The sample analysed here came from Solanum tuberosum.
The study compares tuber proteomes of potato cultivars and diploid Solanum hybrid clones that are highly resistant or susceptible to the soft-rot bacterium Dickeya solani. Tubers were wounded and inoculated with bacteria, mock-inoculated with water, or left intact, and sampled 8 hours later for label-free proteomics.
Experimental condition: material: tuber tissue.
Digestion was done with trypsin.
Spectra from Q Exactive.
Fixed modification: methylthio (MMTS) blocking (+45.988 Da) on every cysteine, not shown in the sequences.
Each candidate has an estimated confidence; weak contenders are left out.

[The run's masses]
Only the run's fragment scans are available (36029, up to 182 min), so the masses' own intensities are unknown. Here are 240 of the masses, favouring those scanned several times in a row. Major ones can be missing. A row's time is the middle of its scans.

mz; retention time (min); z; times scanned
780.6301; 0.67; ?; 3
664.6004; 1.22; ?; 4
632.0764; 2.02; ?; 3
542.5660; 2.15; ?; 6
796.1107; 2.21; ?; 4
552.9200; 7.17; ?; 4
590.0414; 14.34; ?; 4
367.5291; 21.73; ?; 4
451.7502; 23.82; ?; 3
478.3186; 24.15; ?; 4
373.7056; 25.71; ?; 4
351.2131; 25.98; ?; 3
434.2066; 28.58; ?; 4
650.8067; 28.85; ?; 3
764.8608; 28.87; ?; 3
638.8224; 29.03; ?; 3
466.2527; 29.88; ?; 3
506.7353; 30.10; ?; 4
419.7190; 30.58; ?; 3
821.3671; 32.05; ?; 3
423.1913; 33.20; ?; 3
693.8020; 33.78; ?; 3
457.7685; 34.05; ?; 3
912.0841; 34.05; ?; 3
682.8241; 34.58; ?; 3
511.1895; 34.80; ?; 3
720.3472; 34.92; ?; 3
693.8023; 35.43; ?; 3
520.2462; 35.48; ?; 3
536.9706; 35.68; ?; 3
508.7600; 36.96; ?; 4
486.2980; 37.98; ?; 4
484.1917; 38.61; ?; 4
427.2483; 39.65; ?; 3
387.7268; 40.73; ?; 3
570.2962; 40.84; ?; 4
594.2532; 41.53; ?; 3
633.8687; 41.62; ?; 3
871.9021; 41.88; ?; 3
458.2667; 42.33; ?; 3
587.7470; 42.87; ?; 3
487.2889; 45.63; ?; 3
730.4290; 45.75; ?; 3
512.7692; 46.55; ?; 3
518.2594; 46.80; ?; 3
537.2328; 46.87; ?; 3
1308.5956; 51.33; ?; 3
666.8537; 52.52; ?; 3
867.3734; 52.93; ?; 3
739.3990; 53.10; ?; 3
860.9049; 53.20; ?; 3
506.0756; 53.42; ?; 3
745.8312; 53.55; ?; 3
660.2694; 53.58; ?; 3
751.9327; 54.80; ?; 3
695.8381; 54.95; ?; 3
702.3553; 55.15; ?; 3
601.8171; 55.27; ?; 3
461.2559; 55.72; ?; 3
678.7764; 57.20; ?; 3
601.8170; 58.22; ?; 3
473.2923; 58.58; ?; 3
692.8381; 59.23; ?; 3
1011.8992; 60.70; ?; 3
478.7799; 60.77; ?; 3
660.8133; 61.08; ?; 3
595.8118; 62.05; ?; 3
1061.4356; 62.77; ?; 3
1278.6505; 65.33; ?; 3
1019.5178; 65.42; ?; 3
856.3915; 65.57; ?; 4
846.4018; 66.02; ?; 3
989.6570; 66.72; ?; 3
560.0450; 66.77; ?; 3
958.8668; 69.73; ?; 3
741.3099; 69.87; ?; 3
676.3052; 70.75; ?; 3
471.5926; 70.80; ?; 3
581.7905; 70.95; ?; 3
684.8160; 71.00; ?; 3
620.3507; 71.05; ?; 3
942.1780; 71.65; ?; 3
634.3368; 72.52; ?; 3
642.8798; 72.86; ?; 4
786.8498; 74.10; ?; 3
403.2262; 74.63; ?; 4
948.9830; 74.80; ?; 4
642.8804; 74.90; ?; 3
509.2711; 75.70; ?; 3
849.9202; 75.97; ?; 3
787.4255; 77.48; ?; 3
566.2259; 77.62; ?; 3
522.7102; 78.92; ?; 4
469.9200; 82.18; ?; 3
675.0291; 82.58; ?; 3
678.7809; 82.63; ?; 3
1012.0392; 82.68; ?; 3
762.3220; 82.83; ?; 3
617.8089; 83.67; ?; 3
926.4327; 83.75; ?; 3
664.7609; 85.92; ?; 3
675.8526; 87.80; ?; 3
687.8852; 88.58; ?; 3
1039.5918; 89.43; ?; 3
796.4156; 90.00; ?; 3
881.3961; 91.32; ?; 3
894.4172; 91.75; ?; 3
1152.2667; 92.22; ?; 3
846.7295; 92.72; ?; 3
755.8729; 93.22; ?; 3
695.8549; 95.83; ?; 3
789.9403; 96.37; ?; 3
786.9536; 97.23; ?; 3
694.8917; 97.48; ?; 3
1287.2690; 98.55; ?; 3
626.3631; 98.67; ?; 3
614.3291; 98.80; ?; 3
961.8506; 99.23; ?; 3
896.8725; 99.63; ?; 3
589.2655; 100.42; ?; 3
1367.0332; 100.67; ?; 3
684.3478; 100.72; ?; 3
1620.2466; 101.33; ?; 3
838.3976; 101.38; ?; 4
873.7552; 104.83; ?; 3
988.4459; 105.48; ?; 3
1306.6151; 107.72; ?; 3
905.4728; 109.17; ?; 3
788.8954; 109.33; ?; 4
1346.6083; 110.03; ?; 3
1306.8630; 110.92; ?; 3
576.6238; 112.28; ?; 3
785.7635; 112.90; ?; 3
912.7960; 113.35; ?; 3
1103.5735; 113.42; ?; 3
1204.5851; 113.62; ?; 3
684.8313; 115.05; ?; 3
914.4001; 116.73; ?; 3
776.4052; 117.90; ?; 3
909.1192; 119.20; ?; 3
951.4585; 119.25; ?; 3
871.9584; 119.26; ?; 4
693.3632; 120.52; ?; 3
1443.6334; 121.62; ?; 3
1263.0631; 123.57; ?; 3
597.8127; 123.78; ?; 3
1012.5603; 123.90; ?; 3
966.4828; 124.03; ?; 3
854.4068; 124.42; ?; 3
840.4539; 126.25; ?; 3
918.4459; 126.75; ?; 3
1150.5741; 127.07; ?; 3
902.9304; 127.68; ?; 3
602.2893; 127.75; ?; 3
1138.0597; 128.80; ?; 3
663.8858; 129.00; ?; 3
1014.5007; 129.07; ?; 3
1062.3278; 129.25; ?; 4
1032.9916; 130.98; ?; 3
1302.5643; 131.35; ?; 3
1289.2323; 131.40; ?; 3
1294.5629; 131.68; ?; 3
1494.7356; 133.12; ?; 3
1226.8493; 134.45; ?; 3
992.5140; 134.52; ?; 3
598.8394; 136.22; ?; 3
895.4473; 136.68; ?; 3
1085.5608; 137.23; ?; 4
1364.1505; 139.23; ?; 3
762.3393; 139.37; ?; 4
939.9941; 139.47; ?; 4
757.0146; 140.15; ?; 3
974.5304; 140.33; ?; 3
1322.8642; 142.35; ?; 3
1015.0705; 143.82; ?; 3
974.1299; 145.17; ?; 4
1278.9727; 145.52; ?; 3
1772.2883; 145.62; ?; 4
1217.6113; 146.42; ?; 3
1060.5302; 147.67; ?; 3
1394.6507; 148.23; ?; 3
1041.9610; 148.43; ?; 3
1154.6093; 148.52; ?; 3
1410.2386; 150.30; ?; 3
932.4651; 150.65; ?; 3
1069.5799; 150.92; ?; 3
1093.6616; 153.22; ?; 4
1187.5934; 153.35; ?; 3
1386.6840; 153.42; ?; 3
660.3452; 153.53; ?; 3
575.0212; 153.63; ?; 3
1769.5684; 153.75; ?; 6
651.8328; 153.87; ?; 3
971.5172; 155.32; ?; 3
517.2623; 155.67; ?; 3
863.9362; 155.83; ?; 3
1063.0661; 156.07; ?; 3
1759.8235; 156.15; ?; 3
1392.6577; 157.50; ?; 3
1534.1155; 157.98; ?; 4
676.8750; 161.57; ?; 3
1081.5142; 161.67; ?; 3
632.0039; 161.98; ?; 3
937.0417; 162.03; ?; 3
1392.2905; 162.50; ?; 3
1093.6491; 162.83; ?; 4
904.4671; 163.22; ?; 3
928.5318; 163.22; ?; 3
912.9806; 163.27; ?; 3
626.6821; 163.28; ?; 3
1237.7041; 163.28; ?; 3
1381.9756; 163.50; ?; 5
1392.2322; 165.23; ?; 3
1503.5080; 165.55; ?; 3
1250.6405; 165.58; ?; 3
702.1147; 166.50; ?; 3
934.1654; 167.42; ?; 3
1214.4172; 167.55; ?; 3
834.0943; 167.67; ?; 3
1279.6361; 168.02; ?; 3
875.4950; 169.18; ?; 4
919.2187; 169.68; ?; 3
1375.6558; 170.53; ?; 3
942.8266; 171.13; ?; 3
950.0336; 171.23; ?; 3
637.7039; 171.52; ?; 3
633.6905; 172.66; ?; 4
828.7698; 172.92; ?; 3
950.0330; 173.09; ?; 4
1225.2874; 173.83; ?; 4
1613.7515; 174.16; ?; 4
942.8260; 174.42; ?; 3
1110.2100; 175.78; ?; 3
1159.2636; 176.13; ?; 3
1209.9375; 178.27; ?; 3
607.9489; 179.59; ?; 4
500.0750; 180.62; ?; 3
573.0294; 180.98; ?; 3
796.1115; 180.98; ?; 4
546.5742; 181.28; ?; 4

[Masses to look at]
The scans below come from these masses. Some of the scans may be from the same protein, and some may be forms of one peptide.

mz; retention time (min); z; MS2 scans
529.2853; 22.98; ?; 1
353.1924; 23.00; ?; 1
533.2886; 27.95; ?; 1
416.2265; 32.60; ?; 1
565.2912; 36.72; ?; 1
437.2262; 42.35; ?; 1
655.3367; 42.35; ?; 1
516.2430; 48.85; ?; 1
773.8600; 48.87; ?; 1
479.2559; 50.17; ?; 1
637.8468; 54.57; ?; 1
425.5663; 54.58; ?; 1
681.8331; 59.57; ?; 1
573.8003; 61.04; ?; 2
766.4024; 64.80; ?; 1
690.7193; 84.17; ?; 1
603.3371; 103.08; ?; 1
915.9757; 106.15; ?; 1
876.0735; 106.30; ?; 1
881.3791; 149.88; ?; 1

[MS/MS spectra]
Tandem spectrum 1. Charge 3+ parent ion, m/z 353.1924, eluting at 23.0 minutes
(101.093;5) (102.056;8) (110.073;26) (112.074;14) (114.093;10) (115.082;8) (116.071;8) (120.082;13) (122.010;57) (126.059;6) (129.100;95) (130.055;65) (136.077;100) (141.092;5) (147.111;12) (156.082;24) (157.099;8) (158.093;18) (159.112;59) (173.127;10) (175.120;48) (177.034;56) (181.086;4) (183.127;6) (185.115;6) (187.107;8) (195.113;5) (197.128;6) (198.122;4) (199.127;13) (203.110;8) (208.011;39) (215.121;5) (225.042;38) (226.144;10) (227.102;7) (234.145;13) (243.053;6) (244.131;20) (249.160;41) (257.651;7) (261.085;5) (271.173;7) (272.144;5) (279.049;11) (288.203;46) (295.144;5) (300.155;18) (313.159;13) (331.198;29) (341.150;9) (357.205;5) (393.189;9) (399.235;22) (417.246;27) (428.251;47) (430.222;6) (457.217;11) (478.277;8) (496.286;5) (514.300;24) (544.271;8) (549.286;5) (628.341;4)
Labelled peaks:
ion	m/z
imm E	102.056
y1-NH3	158.093
a2	159.112
y1	175.120
b2	187.107
y4^2	257.651
y2-NH3	271.173
y2	288.203
y3-H2O	399.235
y3	417.246
b4	430.222
y4-H2O	496.286
y4	514.300
b5	544.271
y5	628.341
Leading candidate: SVKDNPELR
Assignment confidence: near certain
Source protein: oligopeptidase A (LOC102591157, M1D0I5)

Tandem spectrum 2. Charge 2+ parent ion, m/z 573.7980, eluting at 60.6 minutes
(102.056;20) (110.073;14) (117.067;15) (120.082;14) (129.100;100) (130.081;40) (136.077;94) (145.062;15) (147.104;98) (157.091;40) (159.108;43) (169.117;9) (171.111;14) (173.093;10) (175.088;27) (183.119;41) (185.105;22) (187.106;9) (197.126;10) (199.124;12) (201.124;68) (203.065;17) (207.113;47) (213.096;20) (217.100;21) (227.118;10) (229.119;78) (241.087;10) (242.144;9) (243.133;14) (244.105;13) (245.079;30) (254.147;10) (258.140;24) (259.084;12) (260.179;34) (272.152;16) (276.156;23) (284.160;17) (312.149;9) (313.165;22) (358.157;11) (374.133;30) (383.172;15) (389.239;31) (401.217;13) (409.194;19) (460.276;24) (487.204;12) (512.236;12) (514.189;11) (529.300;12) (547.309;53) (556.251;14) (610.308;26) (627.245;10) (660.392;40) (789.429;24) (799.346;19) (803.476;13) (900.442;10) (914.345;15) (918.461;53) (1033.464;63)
Labelled peaks:
ion	m/z
imm E	102.056
a2	201.124
b2	229.119
y2-H2O	258.140
y2	276.156
b3	358.157
y3	389.239
y4	460.276
b4	487.204
y5-H2O	529.300
y5	547.309
y6	660.392
y7	789.429
Leading candidate: IDEELSALEK
Assignment confidence: near certain
Source protein: oligopeptidase A (LOC102591157, M1D0I5)

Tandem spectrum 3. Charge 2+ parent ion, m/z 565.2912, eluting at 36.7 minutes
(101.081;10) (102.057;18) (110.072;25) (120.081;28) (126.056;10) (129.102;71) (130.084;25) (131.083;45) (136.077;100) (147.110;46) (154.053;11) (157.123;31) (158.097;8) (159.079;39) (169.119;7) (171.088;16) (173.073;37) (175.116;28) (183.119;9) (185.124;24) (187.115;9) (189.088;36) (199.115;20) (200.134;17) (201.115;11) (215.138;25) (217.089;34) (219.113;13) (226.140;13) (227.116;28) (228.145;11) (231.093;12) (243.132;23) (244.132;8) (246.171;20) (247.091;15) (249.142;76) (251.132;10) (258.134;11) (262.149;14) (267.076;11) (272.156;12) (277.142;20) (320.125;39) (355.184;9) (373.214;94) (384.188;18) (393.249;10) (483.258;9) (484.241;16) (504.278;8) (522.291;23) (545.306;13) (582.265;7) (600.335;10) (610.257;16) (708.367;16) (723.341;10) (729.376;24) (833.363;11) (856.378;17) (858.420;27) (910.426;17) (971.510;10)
Labelled peaks:
ion	m/z
imm E	102.057
y1-H2O	129.102
y1-NH3	130.084
a2	131.083
y1	147.110
b2	159.079
b3	272.156
y3	373.214
y4-H2O	483.258
y4-NH3	484.241
y5	600.335
y6	729.376
y7	858.420
y8	971.510
Leading candidate: SALEEVQPEK
Assignment confidence: near certain
Source protein: oligopeptidase A (LOC102591157, M1D0I5)

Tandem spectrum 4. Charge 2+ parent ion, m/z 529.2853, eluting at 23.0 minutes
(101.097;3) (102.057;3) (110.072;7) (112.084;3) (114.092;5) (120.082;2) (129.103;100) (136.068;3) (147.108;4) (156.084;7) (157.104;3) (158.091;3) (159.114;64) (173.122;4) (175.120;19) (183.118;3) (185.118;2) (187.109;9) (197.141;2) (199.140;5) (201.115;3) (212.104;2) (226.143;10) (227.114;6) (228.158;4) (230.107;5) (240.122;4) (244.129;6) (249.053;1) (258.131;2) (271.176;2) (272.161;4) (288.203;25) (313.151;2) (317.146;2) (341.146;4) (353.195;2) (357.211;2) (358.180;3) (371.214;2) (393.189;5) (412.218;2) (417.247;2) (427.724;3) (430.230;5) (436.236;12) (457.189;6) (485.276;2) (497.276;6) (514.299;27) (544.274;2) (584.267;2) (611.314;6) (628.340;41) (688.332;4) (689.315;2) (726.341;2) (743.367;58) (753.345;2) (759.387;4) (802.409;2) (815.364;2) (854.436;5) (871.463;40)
The same neutral mass as scan 1, in a different charge state and at about the same time. Shared peaks include scan 1's b2, b4, b5, y1, y2, y3, y4 and y5.
Labelled peaks:
ion	m/z
imm E	102.057
y1-NH3	158.091
a2	159.114
y1	175.120
b2	187.109
internal NP	212.104
internal KD	244.129
y2-NH3	271.176
y2	288.203
internal NPE	341.146
b4-H2O	412.218
y3	417.247
y7-NH3^2	427.724
b4	430.230
y7^2	436.236
y4-NH3	497.276
y4	514.299
b5	544.274
y5-NH3	611.314
y5	628.340
y6-NH3	726.341
y6	743.367
b7-NH3	753.345
y7-NH3	854.436
y7	871.463
Leading candidate: SVKDNPELR
Assignment confidence: near certain
Source protein: oligopeptidase A (LOC102591157, M1D0I5)

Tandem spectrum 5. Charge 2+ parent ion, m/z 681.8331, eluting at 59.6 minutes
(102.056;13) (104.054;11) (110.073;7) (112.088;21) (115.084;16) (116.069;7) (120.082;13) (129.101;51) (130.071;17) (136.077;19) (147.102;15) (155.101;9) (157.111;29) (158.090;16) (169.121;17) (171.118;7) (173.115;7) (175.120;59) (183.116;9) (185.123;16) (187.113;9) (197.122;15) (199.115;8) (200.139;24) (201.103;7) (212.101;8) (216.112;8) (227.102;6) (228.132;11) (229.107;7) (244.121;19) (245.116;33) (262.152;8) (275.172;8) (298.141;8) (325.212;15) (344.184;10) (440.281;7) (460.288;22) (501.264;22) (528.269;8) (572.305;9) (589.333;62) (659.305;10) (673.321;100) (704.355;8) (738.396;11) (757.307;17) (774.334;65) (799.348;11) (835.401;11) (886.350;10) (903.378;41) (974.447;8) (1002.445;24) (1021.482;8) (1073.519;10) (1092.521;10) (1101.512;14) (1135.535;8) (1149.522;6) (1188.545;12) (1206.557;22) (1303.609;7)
Labelled peaks:
ion	m/z
imm E	102.056
imm M	104.054
imm R-NH3	112.088
y1-NH3	158.090
y1	175.120
y2	262.152
y4	460.288
b5	528.269
y5-NH3	572.305
y5	589.333
b6	659.305
parent-NH3^2	673.321
y6	704.355
b7-NH3	757.307
b7	774.334
y7	835.401
b8-NH3	886.350
b8	903.378
a9	974.447
b9	1002.445
y8	1021.482
a10	1073.519
y9	1092.521
b10	1101.512
y10	1149.522
b11	1188.545
y11	1206.557
Leading candidate: RGGAWMDEVVSR
Assignment confidence: near certain
Source protein: oligopeptidase A (LOC102591157, M1D0I5)

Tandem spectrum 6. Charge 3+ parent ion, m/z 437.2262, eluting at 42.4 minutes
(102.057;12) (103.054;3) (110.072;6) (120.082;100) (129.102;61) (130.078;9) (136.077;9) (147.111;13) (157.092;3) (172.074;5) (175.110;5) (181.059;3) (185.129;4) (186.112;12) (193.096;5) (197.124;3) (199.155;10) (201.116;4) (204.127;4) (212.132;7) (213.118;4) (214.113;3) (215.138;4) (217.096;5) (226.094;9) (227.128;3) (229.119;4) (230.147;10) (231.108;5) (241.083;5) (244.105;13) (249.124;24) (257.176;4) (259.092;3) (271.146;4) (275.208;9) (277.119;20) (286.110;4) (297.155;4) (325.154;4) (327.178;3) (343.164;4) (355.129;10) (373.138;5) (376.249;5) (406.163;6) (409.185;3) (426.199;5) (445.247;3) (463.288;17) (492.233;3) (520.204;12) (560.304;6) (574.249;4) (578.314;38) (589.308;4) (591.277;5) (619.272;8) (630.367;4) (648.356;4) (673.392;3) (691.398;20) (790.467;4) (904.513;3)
Labelled peaks:
ion	m/z
imm E	102.057
imm F	120.082
y1-H2O	129.102
y1	147.111
internal LD	229.119
internal EE-H2O	241.083
a2	249.124
internal EE	259.092
y2	275.208
b2	277.119
internal ENV-H2O	325.154
internal ENV	343.164
internal EEN	373.138
b3	406.163
y4	463.288
b4	520.204
y5-H2O	560.304
y5	578.314
a5	591.277
b5	619.272
y6-H2O	673.392
y6	691.398
y7	790.467
y8	904.513
Leading candidate: FEENVLDSTKK
Assignment confidence: near certain
Source protein: oligopeptidase A (LOC102591157, M1D0I5)

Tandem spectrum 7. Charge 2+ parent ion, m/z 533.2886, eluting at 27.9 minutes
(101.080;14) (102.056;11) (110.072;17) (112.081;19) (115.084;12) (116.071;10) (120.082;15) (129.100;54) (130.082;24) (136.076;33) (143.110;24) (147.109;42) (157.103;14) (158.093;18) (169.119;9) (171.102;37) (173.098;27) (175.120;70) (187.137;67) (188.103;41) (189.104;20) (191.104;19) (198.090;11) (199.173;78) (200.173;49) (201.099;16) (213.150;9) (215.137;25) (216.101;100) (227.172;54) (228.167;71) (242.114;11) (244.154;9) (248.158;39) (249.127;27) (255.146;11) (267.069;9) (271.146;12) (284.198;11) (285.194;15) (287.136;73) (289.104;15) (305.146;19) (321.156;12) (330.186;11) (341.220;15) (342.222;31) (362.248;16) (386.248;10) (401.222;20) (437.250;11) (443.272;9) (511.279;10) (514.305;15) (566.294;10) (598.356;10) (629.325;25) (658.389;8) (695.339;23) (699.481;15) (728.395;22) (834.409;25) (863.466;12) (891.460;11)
Labelled peaks:
ion	m/z
imm E	102.056
imm Y	136.076
y1-NH3	158.093
y1	175.120
b2	215.137
y2-NH3	321.156
y3	437.250
y4	566.294
b5	629.325
y5	695.339
b6	728.395
y6-NH3	834.409
a7	863.466
b7	891.460
Leading candidate: TLREEVYR
Assignment confidence: near certain
Source protein: oligopeptidase A (LOC102591157, M1D0I5)

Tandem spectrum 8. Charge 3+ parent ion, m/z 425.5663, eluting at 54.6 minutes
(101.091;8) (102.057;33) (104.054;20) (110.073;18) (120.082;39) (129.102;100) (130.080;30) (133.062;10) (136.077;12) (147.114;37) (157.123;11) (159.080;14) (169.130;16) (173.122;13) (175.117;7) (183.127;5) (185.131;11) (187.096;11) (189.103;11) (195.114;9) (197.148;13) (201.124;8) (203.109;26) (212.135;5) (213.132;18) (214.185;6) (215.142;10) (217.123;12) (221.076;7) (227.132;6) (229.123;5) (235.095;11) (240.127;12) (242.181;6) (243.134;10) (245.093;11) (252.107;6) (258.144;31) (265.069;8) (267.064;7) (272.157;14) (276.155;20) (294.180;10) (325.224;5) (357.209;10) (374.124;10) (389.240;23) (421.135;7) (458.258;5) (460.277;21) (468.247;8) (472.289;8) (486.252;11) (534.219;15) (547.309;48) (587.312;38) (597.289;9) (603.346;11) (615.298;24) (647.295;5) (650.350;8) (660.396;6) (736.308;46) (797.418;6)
Against scan 2, the neutral mass is about 128.10 Da heavier. Shared peaks include that scan's y2, y3, y4, y5 and y6. Moved by the same mass: that scan's b2 to 357.209 (b3 here), b3 to 486.252 (b4 here), b4 to 615.298 (b5 here).
Labelled peaks:
ion	m/z
imm E	102.057
y1-H2O	129.102
y1	147.114
y2-H2O	258.144
y2	276.155
b3	357.209
y3	389.240
y4	460.277
b4-H2O	468.247
b4	486.252
y5	547.309
b5-H2O	597.289
b5	615.298
y6	660.396
Leading candidate: KIDEELSALEK
Assignment confidence: near certain
Source protein: oligopeptidase A (LOC102591157, M1D0I5)

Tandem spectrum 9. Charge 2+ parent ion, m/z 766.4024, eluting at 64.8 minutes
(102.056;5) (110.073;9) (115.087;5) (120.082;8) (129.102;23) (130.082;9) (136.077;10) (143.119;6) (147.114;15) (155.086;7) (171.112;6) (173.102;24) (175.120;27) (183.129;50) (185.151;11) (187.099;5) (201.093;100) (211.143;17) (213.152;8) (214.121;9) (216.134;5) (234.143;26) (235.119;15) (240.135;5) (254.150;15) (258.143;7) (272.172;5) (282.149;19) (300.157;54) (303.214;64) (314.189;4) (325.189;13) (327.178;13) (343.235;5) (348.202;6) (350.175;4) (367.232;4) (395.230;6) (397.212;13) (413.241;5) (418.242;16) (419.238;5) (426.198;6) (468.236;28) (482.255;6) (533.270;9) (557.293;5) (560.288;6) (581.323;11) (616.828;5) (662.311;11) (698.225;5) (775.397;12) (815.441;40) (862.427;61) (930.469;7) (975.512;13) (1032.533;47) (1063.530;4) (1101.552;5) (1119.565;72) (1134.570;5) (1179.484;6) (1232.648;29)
Labelled peaks:
ion	m/z
a1	102.056
internal AV-CO	143.119
internal AV	171.112
y1	175.120
internal LSG-H2O	240.135
internal LSG	258.143
b3-H2O	282.149
b3	300.157
y2	303.214
b4-H2O	395.230
b4	413.241
y3	418.242
y4	533.270
b6	557.293
y10^2	560.288
y11^2	616.828
y5	662.311
y6	775.397
y7	862.427
y8	975.512
y9	1032.533
y10-H2O	1101.552
y10	1119.565
y11	1232.648
Leading candidate: EAVLSGISLEDDKR
Assignment confidence: near certain
Source protein: oligopeptidase A (LOC102591157, M1D0I5)

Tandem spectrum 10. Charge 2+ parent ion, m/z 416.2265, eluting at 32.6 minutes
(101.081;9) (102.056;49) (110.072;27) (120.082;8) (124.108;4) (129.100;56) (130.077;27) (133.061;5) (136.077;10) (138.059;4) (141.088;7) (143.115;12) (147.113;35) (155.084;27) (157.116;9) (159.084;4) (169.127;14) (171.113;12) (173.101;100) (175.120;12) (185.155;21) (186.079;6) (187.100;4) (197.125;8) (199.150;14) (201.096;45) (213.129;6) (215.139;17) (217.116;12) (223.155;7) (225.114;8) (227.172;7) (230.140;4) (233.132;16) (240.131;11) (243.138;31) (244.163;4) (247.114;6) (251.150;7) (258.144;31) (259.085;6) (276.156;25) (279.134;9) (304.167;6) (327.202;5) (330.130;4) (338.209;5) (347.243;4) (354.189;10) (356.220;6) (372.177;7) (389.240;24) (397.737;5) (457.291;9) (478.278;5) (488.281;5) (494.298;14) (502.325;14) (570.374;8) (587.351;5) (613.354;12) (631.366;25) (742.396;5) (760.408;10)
Labelled peaks:
ion	m/z
imm E	102.056
y1	147.113
y2-H2O	258.144
y2	276.156
b3	330.130
y3	389.240
y4	502.325
y5-H2O	613.354
y5	631.366
y6-H2O	742.396
y6	760.408
Leading candidate: AEELLEK
Assignment confidence: near certain
Source protein: oligopeptidase A (LOC102591157, M1D0I5)

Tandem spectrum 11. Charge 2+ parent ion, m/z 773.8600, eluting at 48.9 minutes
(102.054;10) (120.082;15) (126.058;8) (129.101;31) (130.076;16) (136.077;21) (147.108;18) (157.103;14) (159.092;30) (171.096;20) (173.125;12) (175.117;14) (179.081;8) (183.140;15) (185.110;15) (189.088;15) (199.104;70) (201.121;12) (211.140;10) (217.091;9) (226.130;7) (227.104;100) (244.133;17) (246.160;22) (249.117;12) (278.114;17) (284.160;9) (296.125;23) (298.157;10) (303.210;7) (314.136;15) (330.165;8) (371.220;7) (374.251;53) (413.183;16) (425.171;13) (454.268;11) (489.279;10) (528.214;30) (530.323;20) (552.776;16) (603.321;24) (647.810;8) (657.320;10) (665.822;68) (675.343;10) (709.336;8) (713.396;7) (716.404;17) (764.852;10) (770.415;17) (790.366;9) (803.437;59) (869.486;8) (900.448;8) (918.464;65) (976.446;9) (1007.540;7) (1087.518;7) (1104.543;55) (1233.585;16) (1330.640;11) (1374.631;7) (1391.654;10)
Labelled peaks:
ion	m/z
a1	102.054
y1-H2O	129.101
imm W	159.092
a2	189.088
internal PE	227.104
b3-H2O	296.125
y2	303.210
b3	314.136
y3	374.251
internal PEW	413.183
b4-H2O	425.171
y4	489.279
y9^2	552.776
y5	603.321
y11^2	665.822
y12^2	709.336
y6	716.404
parent-H2O^2	764.852
y7	803.437
y8-H2O	900.448
y8	918.464
y9-NH3	1087.518
y9	1104.543
y10	1233.585
y11	1330.640
Leading candidate: ESPEWDSLNDARK
Assignment confidence: near certain
Source protein: oligopeptidase A (LOC102591157, M1D0I5)

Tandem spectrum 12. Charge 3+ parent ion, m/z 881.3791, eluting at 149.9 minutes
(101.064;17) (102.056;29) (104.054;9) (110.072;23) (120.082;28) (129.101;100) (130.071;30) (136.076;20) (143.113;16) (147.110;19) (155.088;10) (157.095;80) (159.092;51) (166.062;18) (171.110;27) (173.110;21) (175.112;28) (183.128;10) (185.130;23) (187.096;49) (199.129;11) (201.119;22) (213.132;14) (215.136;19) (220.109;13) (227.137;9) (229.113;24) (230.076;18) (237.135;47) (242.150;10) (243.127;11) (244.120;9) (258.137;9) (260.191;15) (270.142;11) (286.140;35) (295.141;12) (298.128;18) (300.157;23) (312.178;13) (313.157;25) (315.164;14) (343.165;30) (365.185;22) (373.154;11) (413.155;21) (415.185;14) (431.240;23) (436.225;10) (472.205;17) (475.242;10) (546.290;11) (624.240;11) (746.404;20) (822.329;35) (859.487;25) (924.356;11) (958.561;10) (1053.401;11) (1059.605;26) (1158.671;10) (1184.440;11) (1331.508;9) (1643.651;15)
Labelled peaks:
ion	m/z
imm E	102.056
imm M	104.054
imm H	110.072
imm F	120.082
a2	129.101
imm Y	136.076
b2	157.095
imm W	159.092
b3	286.140
internal AVE	300.157
y2	312.178
internal DAVE	415.185
y3	475.242
y4	624.240
y12^2	822.329
y6	924.356
y7	1053.401
y8	1184.440
y9	1331.508
y12	1643.651
Leading candidate: GVEWDAVELPSQFMENWCYHR
Assignment confidence: near certain
Source protein: oligopeptidase A (LOC102591157, M1D0I5)

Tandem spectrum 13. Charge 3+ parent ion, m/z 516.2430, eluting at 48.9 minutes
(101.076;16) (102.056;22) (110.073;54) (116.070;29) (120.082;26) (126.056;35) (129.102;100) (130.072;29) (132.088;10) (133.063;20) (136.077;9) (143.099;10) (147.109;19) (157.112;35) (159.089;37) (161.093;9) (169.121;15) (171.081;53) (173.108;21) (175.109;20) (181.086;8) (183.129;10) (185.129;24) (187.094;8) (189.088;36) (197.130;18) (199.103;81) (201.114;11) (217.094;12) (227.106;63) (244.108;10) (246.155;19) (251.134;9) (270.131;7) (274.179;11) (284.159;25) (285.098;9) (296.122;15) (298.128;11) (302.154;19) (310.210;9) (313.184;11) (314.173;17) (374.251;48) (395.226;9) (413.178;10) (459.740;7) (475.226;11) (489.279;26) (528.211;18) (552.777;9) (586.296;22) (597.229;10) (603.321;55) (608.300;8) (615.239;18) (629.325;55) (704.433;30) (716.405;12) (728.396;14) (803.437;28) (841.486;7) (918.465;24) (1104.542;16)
Same neutral mass as scan 11, at another charge and at about the same time. Recurring here: scan 11's y3, y4, y5, y6, y7, y8, y9 and y9^2.
Labelled peaks:
ion	m/z
a1	102.056
y1-H2O	129.102
a2	189.088
b3-H2O	296.122
y3	374.251
y8^2	459.740
y4	489.279
internal PEWD	528.211
y9^2	552.777
y5-NH3	586.296
y5	603.321
internal PEWDS	615.239
y6	716.405
y7	803.437
y8	918.465
y9	1104.542
Leading candidate: ESPEWDSLNDARK
Assignment confidence: near certain
Source protein: oligopeptidase A (LOC102591157, M1D0I5)

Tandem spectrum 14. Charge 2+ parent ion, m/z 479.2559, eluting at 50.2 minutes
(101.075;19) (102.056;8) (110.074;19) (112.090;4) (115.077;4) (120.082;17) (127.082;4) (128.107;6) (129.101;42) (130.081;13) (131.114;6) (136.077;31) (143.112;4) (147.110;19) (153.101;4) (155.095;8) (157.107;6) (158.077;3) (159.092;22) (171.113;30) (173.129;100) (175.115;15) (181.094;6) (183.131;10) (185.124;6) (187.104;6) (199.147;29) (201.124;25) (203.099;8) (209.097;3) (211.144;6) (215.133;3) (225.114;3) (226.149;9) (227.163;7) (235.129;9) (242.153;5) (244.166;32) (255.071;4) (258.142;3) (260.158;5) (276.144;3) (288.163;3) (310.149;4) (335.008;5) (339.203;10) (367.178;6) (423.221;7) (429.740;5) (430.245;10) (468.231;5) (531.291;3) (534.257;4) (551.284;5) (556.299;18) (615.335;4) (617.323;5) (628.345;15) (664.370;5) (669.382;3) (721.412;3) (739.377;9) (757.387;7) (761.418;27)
Labelled peaks:
ion	m/z
imm E	102.056
y1-H2O	129.101
y1	147.110
imm W	159.092
a2	173.129
b2	201.124
y2	244.166
y3	430.245
y4	531.291
y5	628.345
y6-H2O	739.377
y6	757.387
Leading candidate: TVEPTWPK
Assignment confidence: near certain
Source protein: oligopeptidase A (LOC102591157, M1D0I5)

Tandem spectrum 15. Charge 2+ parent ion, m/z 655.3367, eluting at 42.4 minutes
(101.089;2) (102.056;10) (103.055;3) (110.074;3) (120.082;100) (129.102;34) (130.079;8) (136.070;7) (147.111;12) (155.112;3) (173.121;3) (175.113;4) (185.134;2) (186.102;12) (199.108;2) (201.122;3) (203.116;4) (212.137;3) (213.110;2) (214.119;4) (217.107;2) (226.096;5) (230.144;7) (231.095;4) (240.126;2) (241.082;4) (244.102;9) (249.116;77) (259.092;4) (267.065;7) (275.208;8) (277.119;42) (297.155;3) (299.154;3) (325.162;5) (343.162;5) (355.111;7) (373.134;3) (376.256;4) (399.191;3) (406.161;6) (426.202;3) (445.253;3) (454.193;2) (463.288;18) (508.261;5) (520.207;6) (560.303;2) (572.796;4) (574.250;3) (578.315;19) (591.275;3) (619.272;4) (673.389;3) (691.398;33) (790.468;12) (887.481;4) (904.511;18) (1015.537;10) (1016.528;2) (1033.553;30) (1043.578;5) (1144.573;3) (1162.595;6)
The same neutral mass as scan 6, at another charge and at about the same time. Shared peaks include that scan's b5, y1, y2, y4, y5, y6, y7 and y8.
Labelled peaks:
ion	m/z
imm E	102.056
imm F	120.082
y1-H2O	129.102
y1	147.111
internal NV	214.119
internal EE-H2O	241.082
internal EE	259.092
y2	275.208
b2	277.119
internal ENV	343.162
internal EEN	373.134
y3	376.256
b3	406.161
y4	463.288
b4	520.207
y5-H2O	560.303
y10-H2O^2	572.796
y5	578.315
a5	591.275
b5	619.272
y6-H2O	673.389
y6	691.398
y7	790.468
y8-NH3	887.481
y8	904.511
y9-H2O	1015.537
y9-NH3	1016.528
y9	1033.553
y10	1162.595
Leading candidate: FEENVLDSTKK
Assignment confidence: near certain
Source protein: oligopeptidase A (LOC102591157, M1D0I5)

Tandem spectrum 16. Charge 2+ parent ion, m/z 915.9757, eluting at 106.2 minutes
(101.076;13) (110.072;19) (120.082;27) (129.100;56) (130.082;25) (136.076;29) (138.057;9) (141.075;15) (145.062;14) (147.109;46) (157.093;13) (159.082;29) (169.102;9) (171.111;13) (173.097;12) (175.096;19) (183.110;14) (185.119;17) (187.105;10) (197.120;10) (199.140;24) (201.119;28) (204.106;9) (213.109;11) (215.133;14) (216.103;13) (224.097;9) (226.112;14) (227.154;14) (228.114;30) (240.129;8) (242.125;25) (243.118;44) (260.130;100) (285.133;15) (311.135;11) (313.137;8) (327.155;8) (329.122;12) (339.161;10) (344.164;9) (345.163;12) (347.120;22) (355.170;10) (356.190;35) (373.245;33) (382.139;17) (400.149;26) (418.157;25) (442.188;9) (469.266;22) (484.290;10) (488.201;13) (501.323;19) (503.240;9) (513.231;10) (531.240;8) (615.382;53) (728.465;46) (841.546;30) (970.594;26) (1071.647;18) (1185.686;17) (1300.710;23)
Labelled peaks:
ion	m/z
internal SSGD	347.120
internal INQ	356.190
b5-H2O	400.149
b5	418.157
b6-H2O	513.231
b6	531.240
y5	615.382
y6	728.465
y7	841.546
y8	970.594
y9	1071.647
y10	1185.686
y11	1300.710
Leading candidate: ASSGDLDNTEIINQILK
Assignment confidence: near certain
Source protein: oligopeptidase A (LOC102591157, M1D0I5)

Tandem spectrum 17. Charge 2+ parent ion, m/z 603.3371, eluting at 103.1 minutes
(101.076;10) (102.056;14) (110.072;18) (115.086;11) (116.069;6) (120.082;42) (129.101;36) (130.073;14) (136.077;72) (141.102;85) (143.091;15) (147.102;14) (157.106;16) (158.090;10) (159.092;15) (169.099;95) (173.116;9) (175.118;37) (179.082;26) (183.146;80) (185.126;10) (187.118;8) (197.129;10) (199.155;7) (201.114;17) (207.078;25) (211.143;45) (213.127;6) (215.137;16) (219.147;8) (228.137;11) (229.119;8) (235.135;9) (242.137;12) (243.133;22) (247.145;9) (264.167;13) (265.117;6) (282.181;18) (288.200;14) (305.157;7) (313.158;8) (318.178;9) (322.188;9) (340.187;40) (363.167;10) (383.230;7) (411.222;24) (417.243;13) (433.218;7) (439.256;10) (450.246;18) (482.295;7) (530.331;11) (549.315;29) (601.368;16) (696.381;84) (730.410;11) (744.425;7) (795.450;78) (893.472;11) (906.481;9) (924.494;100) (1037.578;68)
Labelled peaks:
ion	m/z
imm E	102.056
imm F	120.082
a2	141.102
y1-NH3	158.090
b2	169.099
y1	175.118
internal PL	211.143
internal LE-CO	215.137
internal VF-CO	219.147
internal EV	229.119
internal LE	243.133
internal VF	247.145
b3-H2O	264.167
b3	282.181
y2-NH3	305.157
y2	322.188
internal PLE	340.187
a4	383.230
b4	411.222
y3-NH3	433.218
internal PLEV	439.256
y3	450.246
y4	549.315
y5	696.381
y6	795.450
y7-H2O	906.481
y7	924.494
y8	1037.578
Leading candidate: APLEVFVQFR
Assignment confidence: near certain
Source protein: oligopeptidase A (LOC102591157, M1D0I5)

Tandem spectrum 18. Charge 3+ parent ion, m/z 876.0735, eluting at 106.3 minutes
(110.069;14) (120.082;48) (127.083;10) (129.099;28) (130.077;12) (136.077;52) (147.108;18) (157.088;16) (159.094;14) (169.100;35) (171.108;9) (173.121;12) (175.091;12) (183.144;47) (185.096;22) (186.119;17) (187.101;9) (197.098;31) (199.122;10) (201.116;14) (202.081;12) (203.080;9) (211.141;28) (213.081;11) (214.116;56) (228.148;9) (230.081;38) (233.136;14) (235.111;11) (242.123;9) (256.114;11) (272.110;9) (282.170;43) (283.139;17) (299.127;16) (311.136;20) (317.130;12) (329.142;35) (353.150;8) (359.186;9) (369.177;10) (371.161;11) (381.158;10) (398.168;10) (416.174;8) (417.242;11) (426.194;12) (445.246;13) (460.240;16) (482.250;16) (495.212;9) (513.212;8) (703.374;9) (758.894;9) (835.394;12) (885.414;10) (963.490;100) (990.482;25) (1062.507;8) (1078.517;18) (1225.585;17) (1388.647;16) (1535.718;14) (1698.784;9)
Labelled peaks:
ion	m/z
imm F	120.082
imm Y	136.077
b2	214.116
b3-H2O	311.136
b3	329.142
b4-H2O	398.168
b4	416.174
internal PIAY	445.246
y4	460.240
y8^2	482.250
y6	703.374
y14^2	885.414
y8	963.490
y16^2	990.482
y18^2	1062.507
y9	1078.517
y10	1225.585
y11	1388.647
y12	1535.718
y13	1698.784
Leading candidate: VNDSSGSPIAYFYFDPYSRPSEK
Assignment confidence: near certain
Source protein: oligopeptidase A (LOC102591157, M1D0I5)

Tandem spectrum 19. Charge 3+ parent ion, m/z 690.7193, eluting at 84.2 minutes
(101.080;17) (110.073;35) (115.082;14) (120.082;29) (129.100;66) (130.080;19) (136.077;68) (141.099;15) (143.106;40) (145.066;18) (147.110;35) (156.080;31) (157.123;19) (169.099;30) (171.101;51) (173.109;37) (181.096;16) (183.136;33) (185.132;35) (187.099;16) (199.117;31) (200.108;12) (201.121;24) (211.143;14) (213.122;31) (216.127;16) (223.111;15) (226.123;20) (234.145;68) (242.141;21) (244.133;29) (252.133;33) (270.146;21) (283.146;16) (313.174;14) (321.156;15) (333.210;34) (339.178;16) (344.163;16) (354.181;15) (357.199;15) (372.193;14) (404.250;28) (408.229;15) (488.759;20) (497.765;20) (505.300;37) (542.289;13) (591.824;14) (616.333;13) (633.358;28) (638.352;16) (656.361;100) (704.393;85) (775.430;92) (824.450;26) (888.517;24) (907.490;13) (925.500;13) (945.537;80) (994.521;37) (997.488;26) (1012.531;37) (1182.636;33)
Labelled peaks:
ion	m/z
y1	147.110
internal LP	211.143
y2	234.145
b2	244.133
internal PAT-H2O	252.133
internal PAT	270.146
y3	333.210
y4	404.250
b10-H2O^2	497.765
y5	505.300
b12^2	591.824
y6-NH3	616.333
y6	633.358
b6-H2O	638.352
b6	656.361
y7	704.393
y8	775.430
b8	824.450
y9	888.517
b9-H2O	907.490
b9	925.500
y10	945.537
b10-H2O	994.521
b10	1012.531
b12	1182.636
Leading candidate: KDIEGLPATSLGLAAQTAVSK
Assignment confidence: near certain
Source protein: oligopeptidase A (LOC102591157, M1D0I5)

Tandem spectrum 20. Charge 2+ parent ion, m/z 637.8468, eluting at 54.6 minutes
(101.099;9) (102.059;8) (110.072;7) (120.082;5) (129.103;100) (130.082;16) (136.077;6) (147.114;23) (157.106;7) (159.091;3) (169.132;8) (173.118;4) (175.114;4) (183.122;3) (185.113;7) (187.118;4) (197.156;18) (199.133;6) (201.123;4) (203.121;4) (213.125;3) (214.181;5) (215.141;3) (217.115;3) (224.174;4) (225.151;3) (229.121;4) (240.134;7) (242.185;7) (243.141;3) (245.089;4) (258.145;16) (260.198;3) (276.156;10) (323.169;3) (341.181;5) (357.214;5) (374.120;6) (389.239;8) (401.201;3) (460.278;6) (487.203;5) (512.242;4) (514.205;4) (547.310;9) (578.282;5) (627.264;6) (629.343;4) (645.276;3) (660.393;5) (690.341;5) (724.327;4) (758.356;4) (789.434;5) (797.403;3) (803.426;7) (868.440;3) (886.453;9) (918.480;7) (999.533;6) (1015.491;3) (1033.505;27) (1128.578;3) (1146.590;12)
Same neutral mass as scan 8, in a different charge state and at about the same time. Recurring here: that scan's b3, y1, y2, y3, y4, y5 and y6.
Labelled peaks:
ion	m/z
y1-H2O	129.103
y1	147.114
b2-H2O	224.174
b2	242.185
y2-H2O	258.145
y2	276.156
b3	357.214
internal DEE	374.120
y3	389.239
internal ELSA	401.201
y4	460.278
internal IDEE	487.203
y5	547.310
y6	660.393
y7	789.434
b7-H2O	797.403
b8-H2O	868.440
b8	886.453
y8	918.480
b9	999.533
y9-H2O	1015.491
y9	1033.505
b10	1128.578
y10	1146.590
Leading candidate: KIDEELSALEK
Assignment confidence: near certain
Source protein: oligopeptidase A (LOC102591157, M1D0I5)

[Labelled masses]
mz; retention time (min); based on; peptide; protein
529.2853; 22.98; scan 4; SVKDNPELR; oligopeptidase A (M1D0I5)
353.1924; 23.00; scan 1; SVKDNPELR; oligopeptidase A (M1D0I5)
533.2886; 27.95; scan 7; TLREEVYR; oligopeptidase A (M1D0I5)
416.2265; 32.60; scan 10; AEELLEK; oligopeptidase A (M1D0I5)
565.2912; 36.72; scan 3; SALEEVQPEK; oligopeptidase A (M1D0I5)
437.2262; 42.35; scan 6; FEENVLDSTKK; oligopeptidase A (M1D0I5)
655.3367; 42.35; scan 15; FEENVLDSTKK; oligopeptidase A (M1D0I5)
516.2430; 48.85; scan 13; ESPEWDSLNDARK; oligopeptidase A (M1D0I5)
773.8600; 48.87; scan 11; ESPEWDSLNDARK; oligopeptidase A (M1D0I5)
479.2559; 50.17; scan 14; TVEPTWPK; oligopeptidase A (M1D0I5)
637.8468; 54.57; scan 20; KIDEELSALEK; oligopeptidase A (M1D0I5)
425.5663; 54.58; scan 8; KIDEELSALEK; oligopeptidase A (M1D0I5)
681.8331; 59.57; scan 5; RGGAWMDEVVSR; oligopeptidase A (M1D0I5)
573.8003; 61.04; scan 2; IDEELSALEK; oligopeptidase A (M1D0I5)
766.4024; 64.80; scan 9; EAVLSGISLEDDKR; oligopeptidase A (M1D0I5)
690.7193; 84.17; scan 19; KDIEGLPATSLGLAAQTAVSK; oligopeptidase A (M1D0I5)
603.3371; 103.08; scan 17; APLEVFVQFR; oligopeptidase A (M1D0I5)
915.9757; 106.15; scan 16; ASSGDLDNTEIINQILK; oligopeptidase A (M1D0I5)
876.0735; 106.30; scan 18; VNDSSGSPIAYFYFDPYSRPSEK; oligopeptidase A (M1D0I5)
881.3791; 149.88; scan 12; GVEWDAVELPSQFMENWCYHR; oligopeptidase A (M1D0I5)

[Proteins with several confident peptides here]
- Scans 1, 2, 3, 4, 5, 6, 7, 8, 9, 10, 11, 12, 13, 14, 15, 16, 17, 18, 19 and 20: 16 peptides of oligopeptidase A (LOC102591157, M1D0I5). These scans cover residues 149-167, 191-209, 231-243, 252-265, 282-292, 301-321, 353-360, 366-382, 411-417, 516-550, 616-636 and 782-791 of its 811 residues.